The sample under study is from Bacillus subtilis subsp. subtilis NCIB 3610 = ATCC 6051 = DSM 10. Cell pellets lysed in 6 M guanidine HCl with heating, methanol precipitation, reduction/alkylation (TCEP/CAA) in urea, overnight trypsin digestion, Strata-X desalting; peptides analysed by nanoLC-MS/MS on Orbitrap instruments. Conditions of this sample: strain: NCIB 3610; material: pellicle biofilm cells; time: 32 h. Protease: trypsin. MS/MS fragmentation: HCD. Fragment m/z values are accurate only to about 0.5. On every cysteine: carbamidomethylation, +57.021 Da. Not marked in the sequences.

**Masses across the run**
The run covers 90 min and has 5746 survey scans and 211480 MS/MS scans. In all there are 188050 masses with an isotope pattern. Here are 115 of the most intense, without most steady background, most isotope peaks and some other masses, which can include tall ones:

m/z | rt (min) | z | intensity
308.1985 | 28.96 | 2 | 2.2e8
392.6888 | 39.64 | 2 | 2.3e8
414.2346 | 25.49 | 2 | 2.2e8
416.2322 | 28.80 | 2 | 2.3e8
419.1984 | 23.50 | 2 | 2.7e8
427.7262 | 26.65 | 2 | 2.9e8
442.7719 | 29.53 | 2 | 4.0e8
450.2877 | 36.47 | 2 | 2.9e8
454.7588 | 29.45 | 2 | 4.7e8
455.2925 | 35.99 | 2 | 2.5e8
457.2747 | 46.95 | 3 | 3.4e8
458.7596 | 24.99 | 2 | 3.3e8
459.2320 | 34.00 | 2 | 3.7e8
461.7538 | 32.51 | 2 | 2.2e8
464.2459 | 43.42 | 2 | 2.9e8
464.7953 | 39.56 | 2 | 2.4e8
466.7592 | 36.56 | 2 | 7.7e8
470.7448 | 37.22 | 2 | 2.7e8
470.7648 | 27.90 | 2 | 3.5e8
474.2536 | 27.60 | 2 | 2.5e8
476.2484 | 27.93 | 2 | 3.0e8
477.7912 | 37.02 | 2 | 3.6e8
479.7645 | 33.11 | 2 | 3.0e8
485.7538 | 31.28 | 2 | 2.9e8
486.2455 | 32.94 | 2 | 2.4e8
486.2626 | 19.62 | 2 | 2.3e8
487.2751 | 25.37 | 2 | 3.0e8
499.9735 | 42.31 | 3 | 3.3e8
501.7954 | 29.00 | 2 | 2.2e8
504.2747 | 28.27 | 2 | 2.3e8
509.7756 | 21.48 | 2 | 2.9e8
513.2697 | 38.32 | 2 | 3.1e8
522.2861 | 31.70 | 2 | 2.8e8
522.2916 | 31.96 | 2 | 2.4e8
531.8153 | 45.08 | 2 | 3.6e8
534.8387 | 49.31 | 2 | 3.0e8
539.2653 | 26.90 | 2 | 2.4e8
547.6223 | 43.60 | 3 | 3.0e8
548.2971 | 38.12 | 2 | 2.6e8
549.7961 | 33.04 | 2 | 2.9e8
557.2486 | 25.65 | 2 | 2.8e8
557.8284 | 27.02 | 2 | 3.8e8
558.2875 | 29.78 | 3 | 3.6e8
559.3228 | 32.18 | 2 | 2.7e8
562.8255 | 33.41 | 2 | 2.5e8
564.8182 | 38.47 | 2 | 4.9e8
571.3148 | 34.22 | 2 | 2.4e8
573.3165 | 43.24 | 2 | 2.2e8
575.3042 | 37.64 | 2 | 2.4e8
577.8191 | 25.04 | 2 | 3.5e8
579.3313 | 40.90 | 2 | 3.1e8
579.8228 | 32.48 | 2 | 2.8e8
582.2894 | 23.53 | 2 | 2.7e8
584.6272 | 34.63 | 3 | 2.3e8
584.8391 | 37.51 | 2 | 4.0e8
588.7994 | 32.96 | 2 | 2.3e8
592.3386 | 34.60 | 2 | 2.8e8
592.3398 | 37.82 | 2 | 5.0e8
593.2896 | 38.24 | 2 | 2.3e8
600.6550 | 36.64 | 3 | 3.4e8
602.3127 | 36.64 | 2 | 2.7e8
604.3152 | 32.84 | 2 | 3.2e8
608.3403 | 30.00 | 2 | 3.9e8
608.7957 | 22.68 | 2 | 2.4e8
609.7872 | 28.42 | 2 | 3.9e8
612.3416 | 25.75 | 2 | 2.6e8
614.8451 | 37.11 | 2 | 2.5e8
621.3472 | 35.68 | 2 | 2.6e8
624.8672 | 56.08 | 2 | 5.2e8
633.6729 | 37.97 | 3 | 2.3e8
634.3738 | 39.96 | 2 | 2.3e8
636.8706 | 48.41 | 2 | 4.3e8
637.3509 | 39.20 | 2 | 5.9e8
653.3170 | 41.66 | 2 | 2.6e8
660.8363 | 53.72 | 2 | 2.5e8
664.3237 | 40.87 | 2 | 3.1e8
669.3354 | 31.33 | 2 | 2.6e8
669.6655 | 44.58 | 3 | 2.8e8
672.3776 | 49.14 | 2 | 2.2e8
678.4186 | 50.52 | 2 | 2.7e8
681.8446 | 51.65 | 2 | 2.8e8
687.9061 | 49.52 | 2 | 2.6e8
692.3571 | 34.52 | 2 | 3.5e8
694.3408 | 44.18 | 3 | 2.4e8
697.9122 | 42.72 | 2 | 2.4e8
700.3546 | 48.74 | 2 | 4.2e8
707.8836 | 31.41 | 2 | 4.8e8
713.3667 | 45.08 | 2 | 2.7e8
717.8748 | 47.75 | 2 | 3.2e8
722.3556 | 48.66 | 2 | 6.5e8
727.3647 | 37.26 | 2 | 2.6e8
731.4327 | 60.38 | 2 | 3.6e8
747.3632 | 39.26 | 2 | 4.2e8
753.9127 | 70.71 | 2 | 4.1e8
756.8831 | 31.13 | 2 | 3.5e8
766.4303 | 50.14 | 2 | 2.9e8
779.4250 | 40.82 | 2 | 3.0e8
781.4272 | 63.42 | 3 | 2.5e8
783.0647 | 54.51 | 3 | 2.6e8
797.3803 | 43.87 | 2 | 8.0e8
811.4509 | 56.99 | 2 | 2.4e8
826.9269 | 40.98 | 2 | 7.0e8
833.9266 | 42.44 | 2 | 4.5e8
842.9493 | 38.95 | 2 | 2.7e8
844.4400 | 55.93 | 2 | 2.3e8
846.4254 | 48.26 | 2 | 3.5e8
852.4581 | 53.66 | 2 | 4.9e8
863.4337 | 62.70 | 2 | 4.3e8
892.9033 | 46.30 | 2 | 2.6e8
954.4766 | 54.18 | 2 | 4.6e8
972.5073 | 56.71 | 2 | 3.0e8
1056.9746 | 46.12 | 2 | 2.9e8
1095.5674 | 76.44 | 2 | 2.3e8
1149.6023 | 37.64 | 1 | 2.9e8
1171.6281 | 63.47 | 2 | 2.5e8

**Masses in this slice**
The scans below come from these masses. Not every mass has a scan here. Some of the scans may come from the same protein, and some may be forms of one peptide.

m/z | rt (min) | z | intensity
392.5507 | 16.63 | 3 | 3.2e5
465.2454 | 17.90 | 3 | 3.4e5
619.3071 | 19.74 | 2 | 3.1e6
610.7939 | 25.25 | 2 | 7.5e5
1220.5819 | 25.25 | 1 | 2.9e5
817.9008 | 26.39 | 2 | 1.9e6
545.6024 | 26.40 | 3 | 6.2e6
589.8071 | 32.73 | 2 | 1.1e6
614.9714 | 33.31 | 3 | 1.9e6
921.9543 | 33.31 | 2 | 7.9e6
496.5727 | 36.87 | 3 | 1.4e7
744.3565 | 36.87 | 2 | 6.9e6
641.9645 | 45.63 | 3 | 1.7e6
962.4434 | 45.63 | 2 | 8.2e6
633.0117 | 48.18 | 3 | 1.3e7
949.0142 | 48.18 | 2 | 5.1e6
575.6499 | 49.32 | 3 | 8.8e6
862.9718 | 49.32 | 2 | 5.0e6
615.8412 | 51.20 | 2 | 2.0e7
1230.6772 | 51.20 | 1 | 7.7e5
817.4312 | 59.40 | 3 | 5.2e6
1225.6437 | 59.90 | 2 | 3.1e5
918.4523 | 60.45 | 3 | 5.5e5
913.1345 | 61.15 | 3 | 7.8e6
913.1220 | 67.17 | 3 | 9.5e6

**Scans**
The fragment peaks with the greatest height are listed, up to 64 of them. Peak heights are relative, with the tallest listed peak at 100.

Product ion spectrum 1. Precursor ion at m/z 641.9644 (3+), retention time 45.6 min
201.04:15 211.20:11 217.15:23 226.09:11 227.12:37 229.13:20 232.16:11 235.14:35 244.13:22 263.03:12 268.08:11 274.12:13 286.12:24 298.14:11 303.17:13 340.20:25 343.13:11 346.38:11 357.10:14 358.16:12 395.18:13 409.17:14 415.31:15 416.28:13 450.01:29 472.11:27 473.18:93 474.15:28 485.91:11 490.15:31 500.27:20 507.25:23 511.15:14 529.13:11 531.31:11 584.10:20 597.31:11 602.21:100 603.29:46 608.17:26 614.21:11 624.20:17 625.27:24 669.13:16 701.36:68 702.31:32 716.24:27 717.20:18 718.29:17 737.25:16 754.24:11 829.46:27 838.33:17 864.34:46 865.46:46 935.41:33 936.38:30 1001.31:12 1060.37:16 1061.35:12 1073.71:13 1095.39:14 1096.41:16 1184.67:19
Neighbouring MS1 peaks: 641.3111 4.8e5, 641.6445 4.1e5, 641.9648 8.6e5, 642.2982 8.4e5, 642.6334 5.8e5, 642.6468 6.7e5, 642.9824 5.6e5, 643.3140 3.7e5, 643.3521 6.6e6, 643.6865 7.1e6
Likeliest peptide: TDSGEPELCAYVEGLQR
Match probability: 0.99
Runners-up: n/a
From: Plipastatin synthase subunit D (ppsD, P94459) (or a close relative)
Peak labels: 217.15 (b2), 286.12 (y2-NH3 or b3-H2O), 303.17 (y2), 343.13 (b4-H2O), 415.31 (b8++), 472.11 (b5-H2O), 473.18 (y4), 474.15 (y4 M+1), 490.15 (b5), 602.21 (y5), 603.29 (y5 M+1), 701.36 (y6), 702.31 (y6 M+1), 716.24 (b7), 829.46 (b8), 864.34 (y7), 935.41 (y8), 1060.37 (b10), 1061.35 (b10 M+1), 1095.39 (y9)

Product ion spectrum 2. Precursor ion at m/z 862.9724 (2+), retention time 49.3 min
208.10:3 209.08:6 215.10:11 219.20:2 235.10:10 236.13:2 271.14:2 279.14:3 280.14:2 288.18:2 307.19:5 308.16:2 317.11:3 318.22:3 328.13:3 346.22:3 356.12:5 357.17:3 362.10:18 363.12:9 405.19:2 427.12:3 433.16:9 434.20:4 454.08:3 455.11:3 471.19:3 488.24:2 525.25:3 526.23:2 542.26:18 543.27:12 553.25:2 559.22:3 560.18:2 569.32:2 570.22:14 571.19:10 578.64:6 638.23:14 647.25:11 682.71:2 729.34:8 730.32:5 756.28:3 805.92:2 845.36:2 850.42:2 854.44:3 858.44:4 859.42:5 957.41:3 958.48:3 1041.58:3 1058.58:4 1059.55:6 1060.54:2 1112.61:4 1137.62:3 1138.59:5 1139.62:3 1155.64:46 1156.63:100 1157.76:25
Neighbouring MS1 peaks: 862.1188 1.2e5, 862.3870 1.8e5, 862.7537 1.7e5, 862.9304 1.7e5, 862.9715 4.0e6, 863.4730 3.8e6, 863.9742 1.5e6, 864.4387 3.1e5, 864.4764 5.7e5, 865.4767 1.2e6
Likeliest peptide: DVFAHPTVEGLATVIR
Match probability: 0.99
Runners-up: n/a
From: Plipastatin synthase subunit D (ppsD, P94459) (or a close relative)
Peak labels: 215.10 (b2), 271.14 (y2-NH3), 288.18 (y2), 362.10 (b3), 433.16 (b4), 471.19 (y4-NH3), 488.24 (y4), 542.26 (a5 or y5-NH3), 559.22 (y5), 570.22 (b5), 647.25 (y12++), 729.34 (y7), 858.44 (y8), 1041.58 (y10-NH3), 1058.58 (y10), 1137.62 (y11-H2O), 1155.64 (y11)

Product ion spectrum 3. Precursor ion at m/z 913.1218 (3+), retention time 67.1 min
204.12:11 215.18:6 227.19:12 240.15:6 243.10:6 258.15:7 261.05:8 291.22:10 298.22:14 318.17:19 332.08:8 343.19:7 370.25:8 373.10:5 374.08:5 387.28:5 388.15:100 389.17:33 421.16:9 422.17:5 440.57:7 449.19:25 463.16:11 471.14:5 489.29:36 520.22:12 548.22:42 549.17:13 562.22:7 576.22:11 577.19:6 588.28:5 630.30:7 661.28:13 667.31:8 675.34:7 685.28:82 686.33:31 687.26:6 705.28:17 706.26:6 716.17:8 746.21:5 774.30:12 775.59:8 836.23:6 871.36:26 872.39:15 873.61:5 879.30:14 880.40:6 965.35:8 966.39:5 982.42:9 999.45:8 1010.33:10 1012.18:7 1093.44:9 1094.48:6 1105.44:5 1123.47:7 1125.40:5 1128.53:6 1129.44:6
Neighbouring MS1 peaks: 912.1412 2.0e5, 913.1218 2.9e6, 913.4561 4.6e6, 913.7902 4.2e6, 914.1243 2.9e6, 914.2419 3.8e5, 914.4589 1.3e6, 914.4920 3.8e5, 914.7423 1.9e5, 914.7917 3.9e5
Likeliest peptide: LLPGYMVPAYMIEMEQWPVTPSGK
Match probability: 0.99
Runners-up: n/a
From: Plipastatin synthase subunit D (ppsD, P94459) (or a close relative)
Peak labels: 204.12 (y2), 227.19 (b2), 291.22 (y3), 343.19 (y7++), 388.15 (y4), 389.17 (y4 M+1), 471.14 (y5-H2O), 489.29 (y5), 588.28 (y6), 630.30 (y11++), 667.31 (y7-H2O), 685.28 (y7), 686.33 (y7 M+1), 774.30 (b7), 871.36 (y8 or b8), 982.42 (y17++ or y9-NH3), 999.45 (y9), 1105.44 (b10), 1128.53 (y10)

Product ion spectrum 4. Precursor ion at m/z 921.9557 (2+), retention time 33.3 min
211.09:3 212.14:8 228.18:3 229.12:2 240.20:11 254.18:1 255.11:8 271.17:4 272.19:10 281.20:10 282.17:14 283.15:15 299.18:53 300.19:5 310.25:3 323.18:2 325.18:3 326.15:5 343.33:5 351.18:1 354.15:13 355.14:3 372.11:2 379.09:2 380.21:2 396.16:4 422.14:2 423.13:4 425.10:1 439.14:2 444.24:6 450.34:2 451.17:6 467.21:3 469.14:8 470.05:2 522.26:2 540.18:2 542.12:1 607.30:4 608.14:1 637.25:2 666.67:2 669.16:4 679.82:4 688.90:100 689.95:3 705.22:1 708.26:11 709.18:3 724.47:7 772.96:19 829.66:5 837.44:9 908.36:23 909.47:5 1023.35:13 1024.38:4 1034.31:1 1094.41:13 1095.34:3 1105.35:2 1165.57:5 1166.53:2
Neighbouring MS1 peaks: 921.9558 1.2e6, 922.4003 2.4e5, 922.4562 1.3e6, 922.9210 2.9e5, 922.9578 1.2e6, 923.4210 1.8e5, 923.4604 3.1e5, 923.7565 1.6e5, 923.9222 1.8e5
Likeliest peptide: NALPAPGGAADAETYTAPR
Match probability: 0.99
Runners-up: n/a
From: Plipastatin synthase subunit D (ppsD, P94459) (or a close relative)
Peak labels: 255.11 (y2-NH3), 271.17 (a3), 272.19 (y2), 281.20 (b3-H2O), 282.17 (b3-NH3), 299.18 (b3), 325.18 (y3-H2O), 326.15 (y3-NH3), 343.33 (y3), 396.16 (b4), 444.24 (y4), 467.21 (b5), 607.30 (y5), 608.14 (y5 M+1), 688.90 (y14++), 708.26 (y6), 709.18 (y6 M+1), 724.47 (y15++), 772.96 (y16++), 829.66 (y17++), 837.44 (y7), 908.36 (y8), 909.47 (y8 M+1), 1023.35 (y9), 1024.38 (y9 M+1), 1094.41 (y10), 1095.34 (y10 M+1), 1165.57 (y11), 1166.53 (y11 M+1)

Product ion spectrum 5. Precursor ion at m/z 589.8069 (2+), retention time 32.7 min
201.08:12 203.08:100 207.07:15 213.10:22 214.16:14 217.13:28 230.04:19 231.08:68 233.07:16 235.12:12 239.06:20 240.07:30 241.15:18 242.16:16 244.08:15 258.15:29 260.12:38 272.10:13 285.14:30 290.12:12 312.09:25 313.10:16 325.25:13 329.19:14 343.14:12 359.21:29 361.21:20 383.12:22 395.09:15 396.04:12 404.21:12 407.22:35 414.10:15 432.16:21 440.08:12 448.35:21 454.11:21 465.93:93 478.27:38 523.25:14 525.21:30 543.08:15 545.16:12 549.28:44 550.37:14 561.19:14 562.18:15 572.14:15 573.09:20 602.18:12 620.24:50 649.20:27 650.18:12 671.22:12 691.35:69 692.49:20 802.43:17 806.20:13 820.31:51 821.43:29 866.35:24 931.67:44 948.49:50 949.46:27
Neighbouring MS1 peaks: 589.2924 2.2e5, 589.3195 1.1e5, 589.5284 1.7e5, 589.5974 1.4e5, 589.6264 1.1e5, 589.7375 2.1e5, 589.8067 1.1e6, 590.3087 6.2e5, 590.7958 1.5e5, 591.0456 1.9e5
Likeliest peptide: TEQEAAAAFIK
Match probability: 0.99
Runners-up: n/a
From: Plipastatin synthase subunit D (ppsD, P94459) (or a close relative)
Peak labels: 203.08 (a2), 213.10 (b2-H2O), 231.08 (b2), 260.12 (y2), 359.21 (b3), 407.22 (y3), 478.27 (y4), 549.28 (y5), 550.37 (y5 M+1), 620.24 (y6), 691.35 (y7), 692.49 (y7 M+1), 802.43 (y8-H2O), 820.31 (y8), 821.43 (y8 M+1), 948.49 (y9), 949.46 (y9 M+1)

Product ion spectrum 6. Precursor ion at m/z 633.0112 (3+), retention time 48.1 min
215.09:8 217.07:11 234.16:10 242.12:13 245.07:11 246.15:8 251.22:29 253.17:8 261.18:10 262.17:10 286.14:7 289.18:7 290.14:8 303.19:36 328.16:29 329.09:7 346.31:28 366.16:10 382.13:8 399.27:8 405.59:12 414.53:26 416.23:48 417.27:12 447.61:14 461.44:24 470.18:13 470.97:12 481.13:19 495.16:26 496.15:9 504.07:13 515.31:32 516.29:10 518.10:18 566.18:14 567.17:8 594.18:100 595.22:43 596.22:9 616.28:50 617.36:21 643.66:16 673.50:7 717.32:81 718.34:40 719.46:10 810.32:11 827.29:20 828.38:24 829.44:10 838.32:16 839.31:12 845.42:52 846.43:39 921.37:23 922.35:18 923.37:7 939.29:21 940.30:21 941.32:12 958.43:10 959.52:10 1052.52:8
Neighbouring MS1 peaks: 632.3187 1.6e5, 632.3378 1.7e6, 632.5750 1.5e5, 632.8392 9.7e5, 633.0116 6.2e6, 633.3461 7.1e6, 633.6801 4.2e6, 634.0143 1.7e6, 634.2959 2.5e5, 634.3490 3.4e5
Likeliest peptide: IHDEVPFTLQTTVLGAR
Match probability: 0.99
Runners-up: n/a
From: Plipastatin synthase subunit D (ppsD, P94459) (or a close relative)
Peak labels: 251.22 (b2), 286.14 (y3-NH3), 303.19 (y3), 346.31 (b6++), 366.16 (b3), 399.27 (y4-NH3), 416.23 (y4), 417.27 (y4 M+1), 470.18 (b8++), 495.16 (b4), 496.15 (b4 M+1), 515.31 (y5), 516.29 (y5 M+1), 594.18 (b5), 595.22 (b5 M+1), 616.28 (y6), 617.36 (y6 M+1), 717.32 (y7), 718.34 (y7 M+1), 810.32 (a7), 828.38 (y8-NH3), 829.44 (y8-NH3 M+1), 838.32 (b7), 845.42 (y8), 921.37 (b8-H2O), 958.43 (y9), 1052.52 (b9)

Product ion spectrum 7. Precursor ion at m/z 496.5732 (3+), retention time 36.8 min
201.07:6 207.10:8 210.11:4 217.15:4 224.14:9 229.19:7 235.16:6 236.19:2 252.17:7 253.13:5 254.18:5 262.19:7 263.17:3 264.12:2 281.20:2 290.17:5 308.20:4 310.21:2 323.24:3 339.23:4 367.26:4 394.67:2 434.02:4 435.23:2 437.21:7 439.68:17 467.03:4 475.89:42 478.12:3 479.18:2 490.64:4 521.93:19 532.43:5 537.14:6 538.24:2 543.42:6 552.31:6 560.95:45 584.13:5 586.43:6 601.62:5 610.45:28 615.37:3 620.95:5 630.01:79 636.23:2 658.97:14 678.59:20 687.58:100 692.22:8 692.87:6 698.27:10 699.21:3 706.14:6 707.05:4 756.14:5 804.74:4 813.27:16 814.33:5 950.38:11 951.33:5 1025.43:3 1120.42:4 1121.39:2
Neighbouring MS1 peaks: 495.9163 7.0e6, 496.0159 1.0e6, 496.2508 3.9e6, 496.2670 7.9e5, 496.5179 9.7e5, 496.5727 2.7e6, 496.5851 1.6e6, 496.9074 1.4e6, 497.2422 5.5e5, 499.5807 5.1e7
Likeliest peptide: NGPVGIHDNFFDR
Match probability: 0.99
Runners-up: n/a
From: Plipastatin synthase subunit D (ppsD, P94459) (or a close relative)
Peak labels: 290.17 (y2), 437.21 (y3), 439.68 (y11+++), 475.89 (y7++), 532.43 (y8++), 560.95 (y9++), 584.13 (y4), 610.45 (y10++), 658.97 (y11++), 678.59 (y12-H2O++), 687.58 (y12++), 698.27 (y5), 699.21 (y5 M+1), 813.27 (y6), 814.33 (y6 M+1), 950.38 (y7), 951.33 (y7 M+1), 1120.42 (y9), 1121.39 (y9 M+1)

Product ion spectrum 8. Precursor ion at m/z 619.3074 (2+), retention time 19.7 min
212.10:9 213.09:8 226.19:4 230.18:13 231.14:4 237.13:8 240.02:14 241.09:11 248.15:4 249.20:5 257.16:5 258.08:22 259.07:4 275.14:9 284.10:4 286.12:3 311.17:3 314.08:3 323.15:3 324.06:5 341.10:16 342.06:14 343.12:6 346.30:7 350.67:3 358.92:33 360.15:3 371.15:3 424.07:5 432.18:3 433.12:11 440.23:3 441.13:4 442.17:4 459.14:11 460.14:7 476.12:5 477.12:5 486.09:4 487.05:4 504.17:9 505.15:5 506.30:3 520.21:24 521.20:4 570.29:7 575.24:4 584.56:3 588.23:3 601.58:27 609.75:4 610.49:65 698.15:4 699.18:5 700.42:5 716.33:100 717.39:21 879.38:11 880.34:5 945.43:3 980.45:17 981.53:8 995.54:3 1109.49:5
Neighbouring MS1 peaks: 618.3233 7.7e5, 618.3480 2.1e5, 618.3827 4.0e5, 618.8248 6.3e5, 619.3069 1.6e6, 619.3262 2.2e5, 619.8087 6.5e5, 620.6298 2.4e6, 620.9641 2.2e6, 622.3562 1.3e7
Likeliest peptide: QETYPVSSAQK
Match probability: 0.99
Runners-up: n/a
From: Plipastatin synthase subunit D (ppsD, P94459) (or a close relative)
Peak labels: 230.18 (a2), 240.02 (b2-H2O), 257.16 (y2-H2O), 258.08 (b2), 275.14 (y2), 341.10 (b3-H2O), 358.92 (y7++ or b3), 433.12 (y4), 440.23 (y8++), 504.17 (b4-H2O), 520.21 (y5), 521.20 (y5 M+1), 610.49 (precursor-H2O++), 716.33 (y7), 717.39 (y7 M+1), 879.38 (y8), 880.34 (y8 M+1), 945.43 (b9-H2O), 980.45 (y9), 981.53 (y9 M+1), 1109.49 (y10)

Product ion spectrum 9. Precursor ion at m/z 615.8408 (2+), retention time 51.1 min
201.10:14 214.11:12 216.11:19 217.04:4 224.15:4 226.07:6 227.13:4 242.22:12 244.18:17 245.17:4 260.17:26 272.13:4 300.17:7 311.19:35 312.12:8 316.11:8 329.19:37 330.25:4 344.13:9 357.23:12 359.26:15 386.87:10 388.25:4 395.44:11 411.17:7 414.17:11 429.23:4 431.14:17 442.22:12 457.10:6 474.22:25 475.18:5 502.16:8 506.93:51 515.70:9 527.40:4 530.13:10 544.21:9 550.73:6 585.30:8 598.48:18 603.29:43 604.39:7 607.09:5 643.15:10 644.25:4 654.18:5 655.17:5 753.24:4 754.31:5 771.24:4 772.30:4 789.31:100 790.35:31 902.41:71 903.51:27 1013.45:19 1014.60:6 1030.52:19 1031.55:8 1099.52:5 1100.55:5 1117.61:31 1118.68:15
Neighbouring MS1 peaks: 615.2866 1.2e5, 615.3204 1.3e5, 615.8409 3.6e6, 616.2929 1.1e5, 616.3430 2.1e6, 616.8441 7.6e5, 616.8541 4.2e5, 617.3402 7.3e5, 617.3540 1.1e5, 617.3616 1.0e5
Likeliest peptide: LSQLWEDVLK
Match probability: 0.99
Runners-up: n/a
From: Plipastatin synthase subunit D (ppsD, P94459) (or a close relative)
Peak labels: 201.10 (b2), 242.22 (y2-H2O), 260.17 (y2), 311.19 (b3-H2O), 329.19 (b3), 359.26 (y3), 395.44 (y6++), 414.17 (a4), 442.22 (b4), 474.22 (y4), 475.18 (y4 M+1), 506.93 (y8-H2O++), 515.70 (y8++), 585.30 (y5-H2O), 603.29 (y5), 604.39 (y5 M+1), 772.30 (y6-NH3), 789.31 (y6), 790.35 (y6 M+1), 902.41 (y7), 903.51 (y7 M+1), 1013.45 (y8-NH3), 1014.60 (y8-NH3 M+1), 1030.52 (y8), 1031.55 (y8 M+1), 1099.52 (y9-H2O), 1117.61 (y9), 1118.68 (y9 M+1)

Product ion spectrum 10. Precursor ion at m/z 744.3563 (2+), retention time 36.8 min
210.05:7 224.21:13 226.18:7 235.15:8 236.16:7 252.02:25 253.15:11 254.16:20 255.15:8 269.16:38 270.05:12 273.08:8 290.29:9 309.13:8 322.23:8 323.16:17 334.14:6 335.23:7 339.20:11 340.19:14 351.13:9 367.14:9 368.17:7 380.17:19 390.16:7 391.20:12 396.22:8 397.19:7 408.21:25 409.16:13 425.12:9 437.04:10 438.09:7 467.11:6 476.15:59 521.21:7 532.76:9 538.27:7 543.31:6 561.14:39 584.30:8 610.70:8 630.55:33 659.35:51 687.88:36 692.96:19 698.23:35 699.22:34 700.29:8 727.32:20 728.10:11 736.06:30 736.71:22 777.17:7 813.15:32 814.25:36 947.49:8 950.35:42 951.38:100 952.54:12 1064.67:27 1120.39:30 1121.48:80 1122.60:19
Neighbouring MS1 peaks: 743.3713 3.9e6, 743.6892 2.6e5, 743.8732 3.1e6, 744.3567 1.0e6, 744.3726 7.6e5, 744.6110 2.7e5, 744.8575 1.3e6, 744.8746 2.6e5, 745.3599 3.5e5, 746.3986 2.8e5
The same neutral mass as scan 7, in a different charge state and at about the same time. Shared peaks include that scan's y4, y5, y6, y7, y7++, y9, y9++ and y10++.
Likeliest peptide: NGPVGIHDNFFDR
Match probability: 0.99
Runners-up: n/a
From: Plipastatin synthase subunit D (ppsD, P94459) (or a close relative)
Peak labels: 252.02 (b3-NH3), 269.16 (b3), 273.08 (y2-NH3), 340.19 (a4), 351.13 (b4-NH3), 408.21 (b5-NH3), 425.12 (b5), 437.04 (y3), 476.15 (y7++), 521.21 (b6-NH3), 538.27 (b6), 561.14 (y9++), 584.30 (y4), 610.70 (y10++), 698.23 (y5), 813.15 (y6), 950.35 (y7), 1120.39 (y9)

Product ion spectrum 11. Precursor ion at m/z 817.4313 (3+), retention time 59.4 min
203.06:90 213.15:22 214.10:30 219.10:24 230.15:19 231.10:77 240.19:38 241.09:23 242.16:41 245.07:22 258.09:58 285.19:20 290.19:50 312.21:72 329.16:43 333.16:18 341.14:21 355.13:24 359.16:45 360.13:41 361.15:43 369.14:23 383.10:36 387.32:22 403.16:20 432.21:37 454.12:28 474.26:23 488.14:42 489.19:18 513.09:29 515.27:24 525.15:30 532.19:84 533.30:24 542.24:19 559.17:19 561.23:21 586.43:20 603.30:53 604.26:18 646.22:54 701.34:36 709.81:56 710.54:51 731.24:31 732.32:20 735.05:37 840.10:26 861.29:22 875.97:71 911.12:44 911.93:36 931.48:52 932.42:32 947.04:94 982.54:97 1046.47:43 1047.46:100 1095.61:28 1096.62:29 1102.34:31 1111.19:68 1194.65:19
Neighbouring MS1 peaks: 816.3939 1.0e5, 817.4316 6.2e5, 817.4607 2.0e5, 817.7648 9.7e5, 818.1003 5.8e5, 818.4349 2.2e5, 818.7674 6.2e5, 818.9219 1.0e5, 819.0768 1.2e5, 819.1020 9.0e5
Likeliest peptide: TEQEAAAAFIKPFDLSQAPLFR
Match probability: 0.99
Runners-up: n/a
From: Plipastatin synthase subunit D (ppsD, P94459) (or a close relative)
Peak labels: 203.06 (a2), 231.10 (b2), 341.14 (b3-H2O), 359.16 (b3), 488.14 (b4), 489.19 (b4 M+1), 515.27 (y4-NH3), 532.19 (y4), 533.30 (y4 M+1), 542.24 (b5-NH3), 559.17 (b5), 603.30 (y5), 604.26 (y5 M+1), 646.22 (y11++), 701.34 (b7), 709.81 (y12++), 731.24 (y6), 840.10 (y14++), 875.97 (y15++), 911.12 (y16++), 931.48 (y8), 932.42 (y8 M+1), 982.54 (y18++), 1046.47 (y9)

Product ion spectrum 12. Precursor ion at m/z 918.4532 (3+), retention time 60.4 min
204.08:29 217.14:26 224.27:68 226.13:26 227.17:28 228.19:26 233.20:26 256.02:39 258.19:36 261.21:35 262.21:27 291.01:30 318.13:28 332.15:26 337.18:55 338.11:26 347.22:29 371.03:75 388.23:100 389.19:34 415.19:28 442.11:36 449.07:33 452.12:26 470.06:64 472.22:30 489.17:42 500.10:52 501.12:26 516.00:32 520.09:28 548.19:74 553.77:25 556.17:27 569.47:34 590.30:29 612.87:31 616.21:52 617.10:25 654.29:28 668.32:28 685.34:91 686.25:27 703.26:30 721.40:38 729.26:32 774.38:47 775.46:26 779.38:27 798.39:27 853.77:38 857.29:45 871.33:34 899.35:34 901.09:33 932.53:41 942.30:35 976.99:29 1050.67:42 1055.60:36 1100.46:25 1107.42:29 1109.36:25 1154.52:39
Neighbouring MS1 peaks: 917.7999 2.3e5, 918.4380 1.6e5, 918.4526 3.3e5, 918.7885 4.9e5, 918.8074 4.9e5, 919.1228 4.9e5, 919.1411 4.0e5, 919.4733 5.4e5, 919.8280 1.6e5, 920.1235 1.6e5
Relative to scan 3, the neutral mass is about 15.99 Da heavier. Recurring here: scan 3's b2, b7, y2, y3, y4, y5 and y7.
Likeliest peptide: LLPGYMVPAYMIEM(ox)EQWPVTPSGK
Match probability: 0.65
Runners-up: LLPGYMVPAYM(ox)IEMEQWPVTPSGK [0.20]
The doubt is over which residue is modified.
From: Plipastatin synthase subunit D (ppsD, P94459) (or a close relative)
Peak labels, taking the likeliest candidate: 204.08 (y2), 227.17 (b2), 291.01 (y3), 388.23 (y4), 389.19 (y4 M+1), 489.17 (y5), 668.32 (y7-NH3), 685.34 (y7), 686.25 (y7 M+1), 703.26 (y12++), 774.38 (b7), 775.46 (b7 M+1), 871.33 (y8 or b8)

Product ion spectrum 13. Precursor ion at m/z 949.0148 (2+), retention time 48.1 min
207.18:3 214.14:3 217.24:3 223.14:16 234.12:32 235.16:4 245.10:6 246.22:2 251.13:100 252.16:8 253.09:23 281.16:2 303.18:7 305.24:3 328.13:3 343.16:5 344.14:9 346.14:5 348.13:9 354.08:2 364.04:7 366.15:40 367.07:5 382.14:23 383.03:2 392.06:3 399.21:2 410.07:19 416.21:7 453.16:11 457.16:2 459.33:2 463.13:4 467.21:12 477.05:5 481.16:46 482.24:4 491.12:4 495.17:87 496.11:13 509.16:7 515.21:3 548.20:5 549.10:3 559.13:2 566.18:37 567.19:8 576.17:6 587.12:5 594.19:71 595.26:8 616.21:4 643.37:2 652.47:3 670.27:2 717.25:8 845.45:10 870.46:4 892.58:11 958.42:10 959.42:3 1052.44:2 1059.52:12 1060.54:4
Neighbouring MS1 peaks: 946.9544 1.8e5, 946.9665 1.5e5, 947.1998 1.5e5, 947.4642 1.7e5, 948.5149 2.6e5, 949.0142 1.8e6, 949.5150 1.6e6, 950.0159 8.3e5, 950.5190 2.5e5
The same neutral mass as scan 6, at another charge and at about the same time. The peaks in common include scan 6's b9, y3, y4, y5, y6, y7, y8 and y9.
Likeliest peptide: IHDEVPFTLQTTVLGAR
Match probability: 0.99
Runners-up: n/a
From: Plipastatin synthase subunit D (ppsD, P94459) (or a close relative)
Peak labels: 223.14 (a2), 251.13 (b2), 303.18 (y3), 348.13 (b3-H2O), 366.15 (b3), 367.07 (b3 M+1), 399.21 (y4-NH3), 416.21 (y4), 467.21 (a4), 495.17 (b4), 496.11 (b4 M+1), 515.21 (y5), 566.18 (a5), 576.17 (b5-H2O), 594.19 (b5), 595.26 (b5 M+1), 616.21 (y6), 652.47 (y12++), 717.25 (y7), 845.45 (y8), 892.58 (y16++), 958.42 (y9), 959.42 (y9 M+1), 1052.44 (b9), 1059.52 (y10), 1060.54 (y10 M+1)

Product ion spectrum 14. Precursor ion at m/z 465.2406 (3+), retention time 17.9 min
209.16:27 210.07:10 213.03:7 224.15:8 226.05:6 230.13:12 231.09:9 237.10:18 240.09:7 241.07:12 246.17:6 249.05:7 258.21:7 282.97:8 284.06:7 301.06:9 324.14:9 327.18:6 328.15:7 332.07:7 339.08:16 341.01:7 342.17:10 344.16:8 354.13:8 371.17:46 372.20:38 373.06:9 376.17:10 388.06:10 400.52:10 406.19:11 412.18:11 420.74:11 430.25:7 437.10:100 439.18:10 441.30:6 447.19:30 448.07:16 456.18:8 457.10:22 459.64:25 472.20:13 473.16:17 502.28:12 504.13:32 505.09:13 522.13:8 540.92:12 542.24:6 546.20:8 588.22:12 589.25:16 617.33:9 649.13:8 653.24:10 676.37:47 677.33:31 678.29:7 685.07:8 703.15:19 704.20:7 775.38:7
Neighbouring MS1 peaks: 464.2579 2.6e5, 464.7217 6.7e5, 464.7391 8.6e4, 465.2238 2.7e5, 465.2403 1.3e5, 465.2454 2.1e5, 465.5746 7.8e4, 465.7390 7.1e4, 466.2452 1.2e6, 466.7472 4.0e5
Against scan 8, the neutral mass is about 156.10 Da heavier. Recurring here: that scan's b2. Shifted by that mass: scan 8's y4 to 589.25 (y5 here), y5 to 676.37 (y6 here).
Likeliest peptide: QETYPVSSAQKR
Match probability: 0.99
Runners-up: n/a
From: Plipastatin synthase subunit D (ppsD, P94459) (or a close relative)
Peak labels: 230.13 (a2), 240.09 (b2-H2O), 241.07 (b2-NH3), 258.21 (b2), 437.10 (y8++), 502.28 (y4), 504.13 (b4-H2O), 505.09 (b4-H2O M+1), 522.13 (b4), 546.20 (b10++), 589.25 (y5), 676.37 (y6), 775.38 (y7)

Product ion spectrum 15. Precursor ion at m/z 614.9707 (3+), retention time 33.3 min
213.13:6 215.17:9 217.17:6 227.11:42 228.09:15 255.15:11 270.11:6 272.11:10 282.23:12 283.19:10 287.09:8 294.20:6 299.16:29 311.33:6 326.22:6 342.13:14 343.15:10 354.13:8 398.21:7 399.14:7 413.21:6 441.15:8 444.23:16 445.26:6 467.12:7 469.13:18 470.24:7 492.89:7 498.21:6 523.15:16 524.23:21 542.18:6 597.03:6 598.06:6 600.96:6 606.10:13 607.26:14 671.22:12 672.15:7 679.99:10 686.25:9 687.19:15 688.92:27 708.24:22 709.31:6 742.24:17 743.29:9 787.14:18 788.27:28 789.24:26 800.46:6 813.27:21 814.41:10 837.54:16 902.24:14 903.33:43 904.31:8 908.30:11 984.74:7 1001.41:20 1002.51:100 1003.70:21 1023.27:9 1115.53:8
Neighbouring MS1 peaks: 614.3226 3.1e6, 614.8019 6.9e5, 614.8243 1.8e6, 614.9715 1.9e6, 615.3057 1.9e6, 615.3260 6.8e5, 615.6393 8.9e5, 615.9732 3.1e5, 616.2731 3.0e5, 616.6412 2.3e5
Same neutral mass as scan 4, in a different charge state and at about the same time. Shared peaks include scan 4's y2, y3, y4, y5, y6, y7, y8 and y14++.
Likeliest peptide: NALPAPGGAADAETYTAPR
Match probability: 0.99
Runners-up: n/a
From: Plipastatin synthase subunit D (ppsD, P94459) (or a close relative)
Peak labels: 255.15 (y2-NH3), 272.11 (y2), 299.16 (b3), 326.22 (y3-NH3), 343.15 (y3), 444.23 (y4), 445.26 (y4 M+1), 467.12 (b5), 607.26 (y5), 679.99 (y14-H2O++), 688.92 (y14++), 708.24 (y6), 709.31 (y6 M+1), 837.54 (y7), 908.30 (y8)

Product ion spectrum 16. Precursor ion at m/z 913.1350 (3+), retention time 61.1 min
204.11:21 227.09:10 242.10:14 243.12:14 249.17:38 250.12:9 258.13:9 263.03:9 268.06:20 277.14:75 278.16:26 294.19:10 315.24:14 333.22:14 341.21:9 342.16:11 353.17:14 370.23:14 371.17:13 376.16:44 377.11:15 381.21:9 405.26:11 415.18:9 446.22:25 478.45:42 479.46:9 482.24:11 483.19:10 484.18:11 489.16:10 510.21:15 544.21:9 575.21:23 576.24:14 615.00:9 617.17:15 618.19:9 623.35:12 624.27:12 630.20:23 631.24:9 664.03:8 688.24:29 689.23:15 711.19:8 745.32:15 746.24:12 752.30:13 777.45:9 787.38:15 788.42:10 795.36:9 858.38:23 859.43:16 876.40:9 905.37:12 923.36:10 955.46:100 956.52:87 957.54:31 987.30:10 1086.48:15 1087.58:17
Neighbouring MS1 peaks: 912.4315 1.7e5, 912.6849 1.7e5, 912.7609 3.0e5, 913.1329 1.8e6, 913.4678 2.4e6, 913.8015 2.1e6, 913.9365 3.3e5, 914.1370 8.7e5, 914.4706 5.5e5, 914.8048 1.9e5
Likeliest peptide: IYVLQQLEDGGTGYNMPAVLELEGK
Match probability: 0.99
Runners-up: n/a
From: Plipastatin synthase subunit D (ppsD, P94459) (or a close relative)
Peak labels: 204.11 (y2), 249.17 (a2), 277.14 (b2), 333.22 (y3), 376.16 (b3), 377.11 (b3 M+1), 446.22 (y4), 478.45 (y9++), 489.16 (b4), 575.21 (y5), 688.24 (y6 or b13++), 745.32 (b6), 787.38 (y7), 788.42 (y7 M+1), 858.38 (y8 or b7), 955.46 (y9), 1086.48 (y10)

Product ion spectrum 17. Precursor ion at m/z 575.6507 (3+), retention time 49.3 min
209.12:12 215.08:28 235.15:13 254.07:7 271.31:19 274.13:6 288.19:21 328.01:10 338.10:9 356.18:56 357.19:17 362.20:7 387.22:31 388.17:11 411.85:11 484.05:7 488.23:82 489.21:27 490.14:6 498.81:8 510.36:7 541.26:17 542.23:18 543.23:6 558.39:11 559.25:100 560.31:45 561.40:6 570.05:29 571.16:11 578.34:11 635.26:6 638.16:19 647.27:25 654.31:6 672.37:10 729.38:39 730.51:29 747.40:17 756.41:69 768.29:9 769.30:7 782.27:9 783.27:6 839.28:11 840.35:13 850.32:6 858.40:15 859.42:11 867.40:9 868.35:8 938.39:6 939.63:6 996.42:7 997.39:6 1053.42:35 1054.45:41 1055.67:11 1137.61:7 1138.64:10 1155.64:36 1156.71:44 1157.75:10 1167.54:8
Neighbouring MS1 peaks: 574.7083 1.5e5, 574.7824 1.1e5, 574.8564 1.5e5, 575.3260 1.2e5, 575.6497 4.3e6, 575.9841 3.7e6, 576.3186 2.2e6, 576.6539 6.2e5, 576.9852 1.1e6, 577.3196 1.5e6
The same neutral mass as scan 2, in a different charge state and at about the same time. Recurring here: that scan's b3, y2, y4, y5, y7, y8, y11 and y12++.
Likeliest peptide: DVFAHPTVEGLATVIR
Match probability: 0.99
Runners-up: n/a
From: Plipastatin synthase subunit D (ppsD, P94459) (or a close relative)
Peak labels: 215.08 (b2), 288.19 (y2), 362.20 (b3), 387.22 (y3), 388.17 (y3 M+1), 488.23 (y4), 489.21 (y4 M+1), 498.81 (b9++), 541.26 (y5-H2O), 542.23 (y5-NH3 or a5), 559.25 (y5), 560.31 (y5 M+1), 578.34 (y11++), 647.27 (y12++), 654.31 (y6-H2O), 672.37 (y6), 729.38 (y7), 756.41 (y14++), 768.29 (b7), 858.40 (y8), 867.40 (b8), 996.42 (b9), 1053.42 (b10), 1137.61 (y11-H2O), 1155.64 (y11)

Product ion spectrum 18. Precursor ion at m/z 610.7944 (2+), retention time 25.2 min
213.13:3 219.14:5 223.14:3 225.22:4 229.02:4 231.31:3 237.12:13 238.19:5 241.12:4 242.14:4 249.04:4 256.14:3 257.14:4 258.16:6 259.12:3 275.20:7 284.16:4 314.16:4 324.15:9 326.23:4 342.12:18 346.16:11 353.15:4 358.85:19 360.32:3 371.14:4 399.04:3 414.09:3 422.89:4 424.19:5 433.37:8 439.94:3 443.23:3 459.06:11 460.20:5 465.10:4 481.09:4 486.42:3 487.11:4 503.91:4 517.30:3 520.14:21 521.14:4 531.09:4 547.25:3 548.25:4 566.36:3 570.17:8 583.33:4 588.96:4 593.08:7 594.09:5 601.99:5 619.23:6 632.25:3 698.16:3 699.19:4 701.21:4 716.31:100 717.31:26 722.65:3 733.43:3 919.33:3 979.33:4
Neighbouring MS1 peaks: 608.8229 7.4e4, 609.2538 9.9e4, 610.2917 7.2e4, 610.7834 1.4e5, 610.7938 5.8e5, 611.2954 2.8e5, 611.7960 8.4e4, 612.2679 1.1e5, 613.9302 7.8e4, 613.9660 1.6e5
Relative to scan 8, this peptide measures about 17.03 Da lighter. The peaks in common include scan 8's y2, y4, y5 and y7. Shifted by that mass: that scan's b2 to 241.12.
Likeliest peptide: (pyro)-QETYPVSSAQK
Match probability: 0.99
Runners-up: n/a
From: Plipastatin synthase subunit D (ppsD, P94459) (or a close relative)
Peak labels: 213.13 (a2), 223.14 (b2-H2O), 241.12 (b2), 257.14 (y2-H2O), 258.16 (y2-NH3), 275.20 (y2), 314.16 (a3), 324.15 (b3-H2O), 342.12 (b3), 346.16 (y3), 358.85 (y7++), 433.37 (y4), 487.11 (b4-H2O), 520.14 (y5), 521.14 (y5 M+1), 619.23 (y6), 701.21 (b6), 716.31 (y7), 717.31 (y7 M+1)

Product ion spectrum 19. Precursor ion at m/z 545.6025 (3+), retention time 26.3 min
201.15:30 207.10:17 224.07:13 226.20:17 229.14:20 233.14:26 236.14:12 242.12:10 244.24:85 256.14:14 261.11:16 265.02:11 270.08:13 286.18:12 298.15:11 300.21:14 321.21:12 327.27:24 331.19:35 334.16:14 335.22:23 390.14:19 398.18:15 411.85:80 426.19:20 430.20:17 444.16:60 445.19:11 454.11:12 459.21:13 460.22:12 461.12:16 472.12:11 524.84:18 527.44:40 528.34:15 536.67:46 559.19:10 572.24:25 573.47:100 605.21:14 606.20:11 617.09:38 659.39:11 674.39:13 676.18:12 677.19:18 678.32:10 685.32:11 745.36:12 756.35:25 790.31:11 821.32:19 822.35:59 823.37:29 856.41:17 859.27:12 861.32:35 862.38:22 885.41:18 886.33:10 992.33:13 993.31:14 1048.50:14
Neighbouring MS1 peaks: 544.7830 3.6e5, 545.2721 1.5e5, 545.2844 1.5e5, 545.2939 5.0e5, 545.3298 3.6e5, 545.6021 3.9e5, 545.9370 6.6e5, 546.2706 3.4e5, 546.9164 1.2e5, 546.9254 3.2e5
Likeliest peptide: EGTDSPYEAIKPAEK
Match probability: 0.99
Runners-up: n/a
From: Plipastatin synthase subunit D (ppsD, P94459) (or a close relative)
Peak labels: 270.08 (b3-H2O), 411.85 (y11+++), 426.19 (y4-H2O), 444.16 (y4), 445.19 (y4 M+1), 472.12 (b5-H2O), 524.84 (y9++), 572.24 (y5), 573.47 (y10++), 617.09 (y11++), 674.39 (y12++), 685.32 (y6), 756.35 (y7), 885.41 (y8), 886.33 (y8 M+1), 1048.50 (y9)

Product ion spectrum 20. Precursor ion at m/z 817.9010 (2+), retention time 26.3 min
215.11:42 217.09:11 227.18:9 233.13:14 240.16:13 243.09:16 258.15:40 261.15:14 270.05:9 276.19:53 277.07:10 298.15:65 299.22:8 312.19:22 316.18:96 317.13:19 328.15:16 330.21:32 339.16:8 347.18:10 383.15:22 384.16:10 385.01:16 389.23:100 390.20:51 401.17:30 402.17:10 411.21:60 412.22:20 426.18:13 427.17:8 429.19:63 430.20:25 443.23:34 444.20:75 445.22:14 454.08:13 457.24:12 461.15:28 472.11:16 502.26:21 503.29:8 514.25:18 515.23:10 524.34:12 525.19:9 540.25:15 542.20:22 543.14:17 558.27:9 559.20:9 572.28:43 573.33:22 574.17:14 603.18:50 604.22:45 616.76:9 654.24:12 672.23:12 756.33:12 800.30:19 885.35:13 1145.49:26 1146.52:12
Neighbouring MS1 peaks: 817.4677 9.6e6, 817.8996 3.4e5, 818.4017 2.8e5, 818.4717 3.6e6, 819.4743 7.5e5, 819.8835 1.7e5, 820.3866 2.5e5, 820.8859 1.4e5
The same neutral mass as scan 19, at another charge and at about the same time. The peaks in common include scan 19's y4, y5, y7, y8 and y11++.
Likeliest peptide: EGTDSPYEAIKPAEK
Match probability: 0.99
Runners-up: n/a
From: Plipastatin synthase subunit D (ppsD, P94459) (or a close relative)
Peak labels: 270.05 (b3-H2O), 276.19 (y2), 347.18 (y3), 385.01 (b4-H2O), 426.18 (y4-H2O), 443.23 (y8++), 444.20 (y4), 445.22 (y4 M+1), 472.11 (b5-H2O), 572.28 (y5), 573.33 (y5 M+1), 616.76 (y11++), 756.33 (y7), 885.35 (y8), 1145.49 (y10), 1146.52 (y10 M+1)

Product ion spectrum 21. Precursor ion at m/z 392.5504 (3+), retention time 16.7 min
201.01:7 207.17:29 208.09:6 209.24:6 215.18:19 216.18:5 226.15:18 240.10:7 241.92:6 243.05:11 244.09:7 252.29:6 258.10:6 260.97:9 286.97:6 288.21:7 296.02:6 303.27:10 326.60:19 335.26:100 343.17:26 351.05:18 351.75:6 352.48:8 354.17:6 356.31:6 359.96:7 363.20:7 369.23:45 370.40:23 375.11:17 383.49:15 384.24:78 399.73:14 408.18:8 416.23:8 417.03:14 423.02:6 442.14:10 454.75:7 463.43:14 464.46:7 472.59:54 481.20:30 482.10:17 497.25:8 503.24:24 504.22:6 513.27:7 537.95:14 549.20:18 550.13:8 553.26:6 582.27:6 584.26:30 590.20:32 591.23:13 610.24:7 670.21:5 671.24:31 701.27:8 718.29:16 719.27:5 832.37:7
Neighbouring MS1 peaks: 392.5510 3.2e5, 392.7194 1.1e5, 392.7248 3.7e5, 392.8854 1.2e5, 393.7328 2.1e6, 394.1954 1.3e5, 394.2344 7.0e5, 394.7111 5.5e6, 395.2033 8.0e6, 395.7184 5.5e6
Likeliest peptide: ITKEFDVQVP
Match probability: 0.40
Runners-up: n/a
From: Plipastatin synthase subunit D (ppsD, P94459), if the peptide is right
Peak labels: 215.18 (y2 or b2), 343.17 (y3 or b3), 442.14 (y4), 481.20 (y8++ or b8++)

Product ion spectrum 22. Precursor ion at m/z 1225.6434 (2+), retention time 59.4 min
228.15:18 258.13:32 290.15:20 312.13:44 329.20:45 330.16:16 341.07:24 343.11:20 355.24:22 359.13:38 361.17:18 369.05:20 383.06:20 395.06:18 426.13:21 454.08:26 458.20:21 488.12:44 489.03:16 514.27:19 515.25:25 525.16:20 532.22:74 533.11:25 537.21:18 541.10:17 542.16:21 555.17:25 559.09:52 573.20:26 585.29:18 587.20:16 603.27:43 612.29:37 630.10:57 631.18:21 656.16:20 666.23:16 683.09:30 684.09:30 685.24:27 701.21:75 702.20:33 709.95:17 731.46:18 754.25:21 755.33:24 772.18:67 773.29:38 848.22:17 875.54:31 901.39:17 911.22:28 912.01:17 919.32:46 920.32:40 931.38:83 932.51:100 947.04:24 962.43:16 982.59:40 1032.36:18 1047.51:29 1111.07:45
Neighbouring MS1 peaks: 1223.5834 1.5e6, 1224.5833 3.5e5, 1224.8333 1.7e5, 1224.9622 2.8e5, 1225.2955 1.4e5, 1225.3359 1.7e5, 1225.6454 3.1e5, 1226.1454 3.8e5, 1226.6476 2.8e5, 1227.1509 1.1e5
The same neutral mass as scan 11, in a different charge state and at about the same time. Shared peaks include scan 11's b5, b7, y4, y5, y6, y8, y12++ and y15++.
Likeliest peptide: TEQEAAAAFIKPFDLSQAPLFR
Match probability: 0.99
Runners-up: n/a
From: Plipastatin synthase subunit D (ppsD, P94459) (or a close relative)
Peak labels: 341.07 (b3-H2O), 359.13 (b3), 488.12 (b4), 489.03 (b4 M+1), 514.27 (y4-H2O), 515.25 (y4-NH3), 532.22 (y4), 533.11 (y4 M+1), 541.10 (b5-H2O), 542.16 (b5-NH3), 559.09 (b5), 585.29 (y5-H2O), 603.27 (y5), 630.10 (b6), 631.18 (b6 M+1), 701.21 (b7), 702.20 (b7 M+1), 709.95 (y12++), 731.46 (y6), 754.25 (b8-H2O), 755.33 (b8-NH3), 772.18 (b8), 773.29 (b8 M+1), 875.54 (y15++), 901.39 (b9-H2O), 919.32 (b9), 931.38 (y8), 1032.36 (b10)

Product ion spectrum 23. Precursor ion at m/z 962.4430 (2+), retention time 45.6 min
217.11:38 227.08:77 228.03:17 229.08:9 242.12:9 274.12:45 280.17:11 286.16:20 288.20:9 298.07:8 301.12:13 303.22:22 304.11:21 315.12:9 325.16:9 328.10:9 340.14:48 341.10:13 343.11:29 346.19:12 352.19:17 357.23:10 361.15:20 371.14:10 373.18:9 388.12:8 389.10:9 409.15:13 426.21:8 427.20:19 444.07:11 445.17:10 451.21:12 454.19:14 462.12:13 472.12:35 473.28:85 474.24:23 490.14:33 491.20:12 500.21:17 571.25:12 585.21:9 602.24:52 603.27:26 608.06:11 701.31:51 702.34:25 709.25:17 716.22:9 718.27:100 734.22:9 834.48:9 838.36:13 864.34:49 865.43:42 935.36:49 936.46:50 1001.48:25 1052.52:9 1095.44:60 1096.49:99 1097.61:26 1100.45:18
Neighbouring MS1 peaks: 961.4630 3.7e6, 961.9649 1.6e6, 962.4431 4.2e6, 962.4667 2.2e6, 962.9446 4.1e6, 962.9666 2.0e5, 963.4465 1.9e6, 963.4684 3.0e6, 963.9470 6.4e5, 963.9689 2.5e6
Same neutral mass as scan 1, in a different charge state and at about the same time. Shared peaks include that scan's b7, y2, y4, y5, y6, y7, y8 and y9.
Likeliest peptide: TDSGEPELCAYVEGLQR
Match probability: 0.99
Runners-up: n/a
From: Plipastatin synthase subunit D (ppsD, P94459) (or a close relative)
Peak labels: 217.11 (b2), 286.16 (b3-H2O or y2-NH3), 303.22 (y2), 343.11 (b4-H2O), 361.15 (b4), 462.12 (a5), 472.12 (b5-H2O), 473.28 (y4), 474.24 (y4 M+1), 490.14 (b5), 491.20 (b5 M+1), 585.21 (y5-NH3), 602.24 (y5), 603.27 (y5 M+1), 701.31 (y6), 702.34 (y6 M+1), 716.22 (b7), 718.27 (y12++), 864.34 (y7), 935.36 (y8), 1095.44 (y9)

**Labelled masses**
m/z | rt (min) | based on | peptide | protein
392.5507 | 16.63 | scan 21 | ITKEFDVQVP (only a guess) | ppsD, if the peptide is right
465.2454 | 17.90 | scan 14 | QETYPVSSAQKR | ppsD (or a close relative)
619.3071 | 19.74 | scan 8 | QETYPVSSAQK | ppsD (or a close relative)
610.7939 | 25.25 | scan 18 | (pyro)-QETYPVSSAQK | ppsD (or a close relative)
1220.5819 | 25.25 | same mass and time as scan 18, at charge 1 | (pyro)-QETYPVSSAQK | ppsD (or a close relative)
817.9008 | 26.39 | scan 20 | EGTDSPYEAIKPAEK | ppsD (or a close relative)
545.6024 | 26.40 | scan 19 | EGTDSPYEAIKPAEK | ppsD (or a close relative)
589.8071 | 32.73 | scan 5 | TEQEAAAAFIK | ppsD (or a close relative)
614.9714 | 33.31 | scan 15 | NALPAPGGAADAETYTAPR | ppsD (or a close relative)
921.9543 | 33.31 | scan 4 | NALPAPGGAADAETYTAPR | ppsD (or a close relative)
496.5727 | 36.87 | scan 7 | NGPVGIHDNFFDR | ppsD (or a close relative)
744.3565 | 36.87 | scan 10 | NGPVGIHDNFFDR | ppsD (or a close relative)
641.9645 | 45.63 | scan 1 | TDSGEPELCAYVEGLQR | ppsD (or a close relative)
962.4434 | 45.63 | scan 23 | TDSGEPELCAYVEGLQR | ppsD (or a close relative)
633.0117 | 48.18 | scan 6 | IHDEVPFTLQTTVLGAR | ppsD (or a close relative)
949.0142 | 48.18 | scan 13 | IHDEVPFTLQTTVLGAR | ppsD (or a close relative)
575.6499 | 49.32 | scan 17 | DVFAHPTVEGLATVIR | ppsD (or a close relative)
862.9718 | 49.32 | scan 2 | DVFAHPTVEGLATVIR | ppsD (or a close relative)
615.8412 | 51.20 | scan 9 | LSQLWEDVLK | ppsD (or a close relative)
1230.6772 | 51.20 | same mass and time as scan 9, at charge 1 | LSQLWEDVLK | ppsD (or a close relative)
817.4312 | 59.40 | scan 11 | TEQEAAAAFIKPFDLSQAPLFR | ppsD (or a close relative)
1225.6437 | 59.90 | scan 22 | TEQEAAAAFIKPFDLSQAPLFR | ppsD (or a close relative)
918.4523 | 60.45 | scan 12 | LLPGYMVPAYMIEM(ox)EQWPVTPSGK (site uncertain) | ppsD (or a close relative)
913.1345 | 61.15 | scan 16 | IYVLQQLEDGGTGYNMPAVLELEGK | ppsD (or a close relative)
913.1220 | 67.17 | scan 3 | LLPGYMVPAYMIEMEQWPVTPSGK | ppsD (or a close relative)

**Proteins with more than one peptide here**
- Scans 1, 2, 3, 4, 5, 6, 7, 8, 9, 10, 11, 12, 13, 14, 15, 16, 17, 18, 19, 20, 22 and 23: 13 peptides of Plipastatin synthase subunit D (ppsD, P94459). These scans cover residues 1928-1944, 1954-1977, 1981-1999, 2006-2028, 2054-2121 and 2157-2195 of its 3603 residues. Each could also come from a close relative. Scan 21 may belong here too.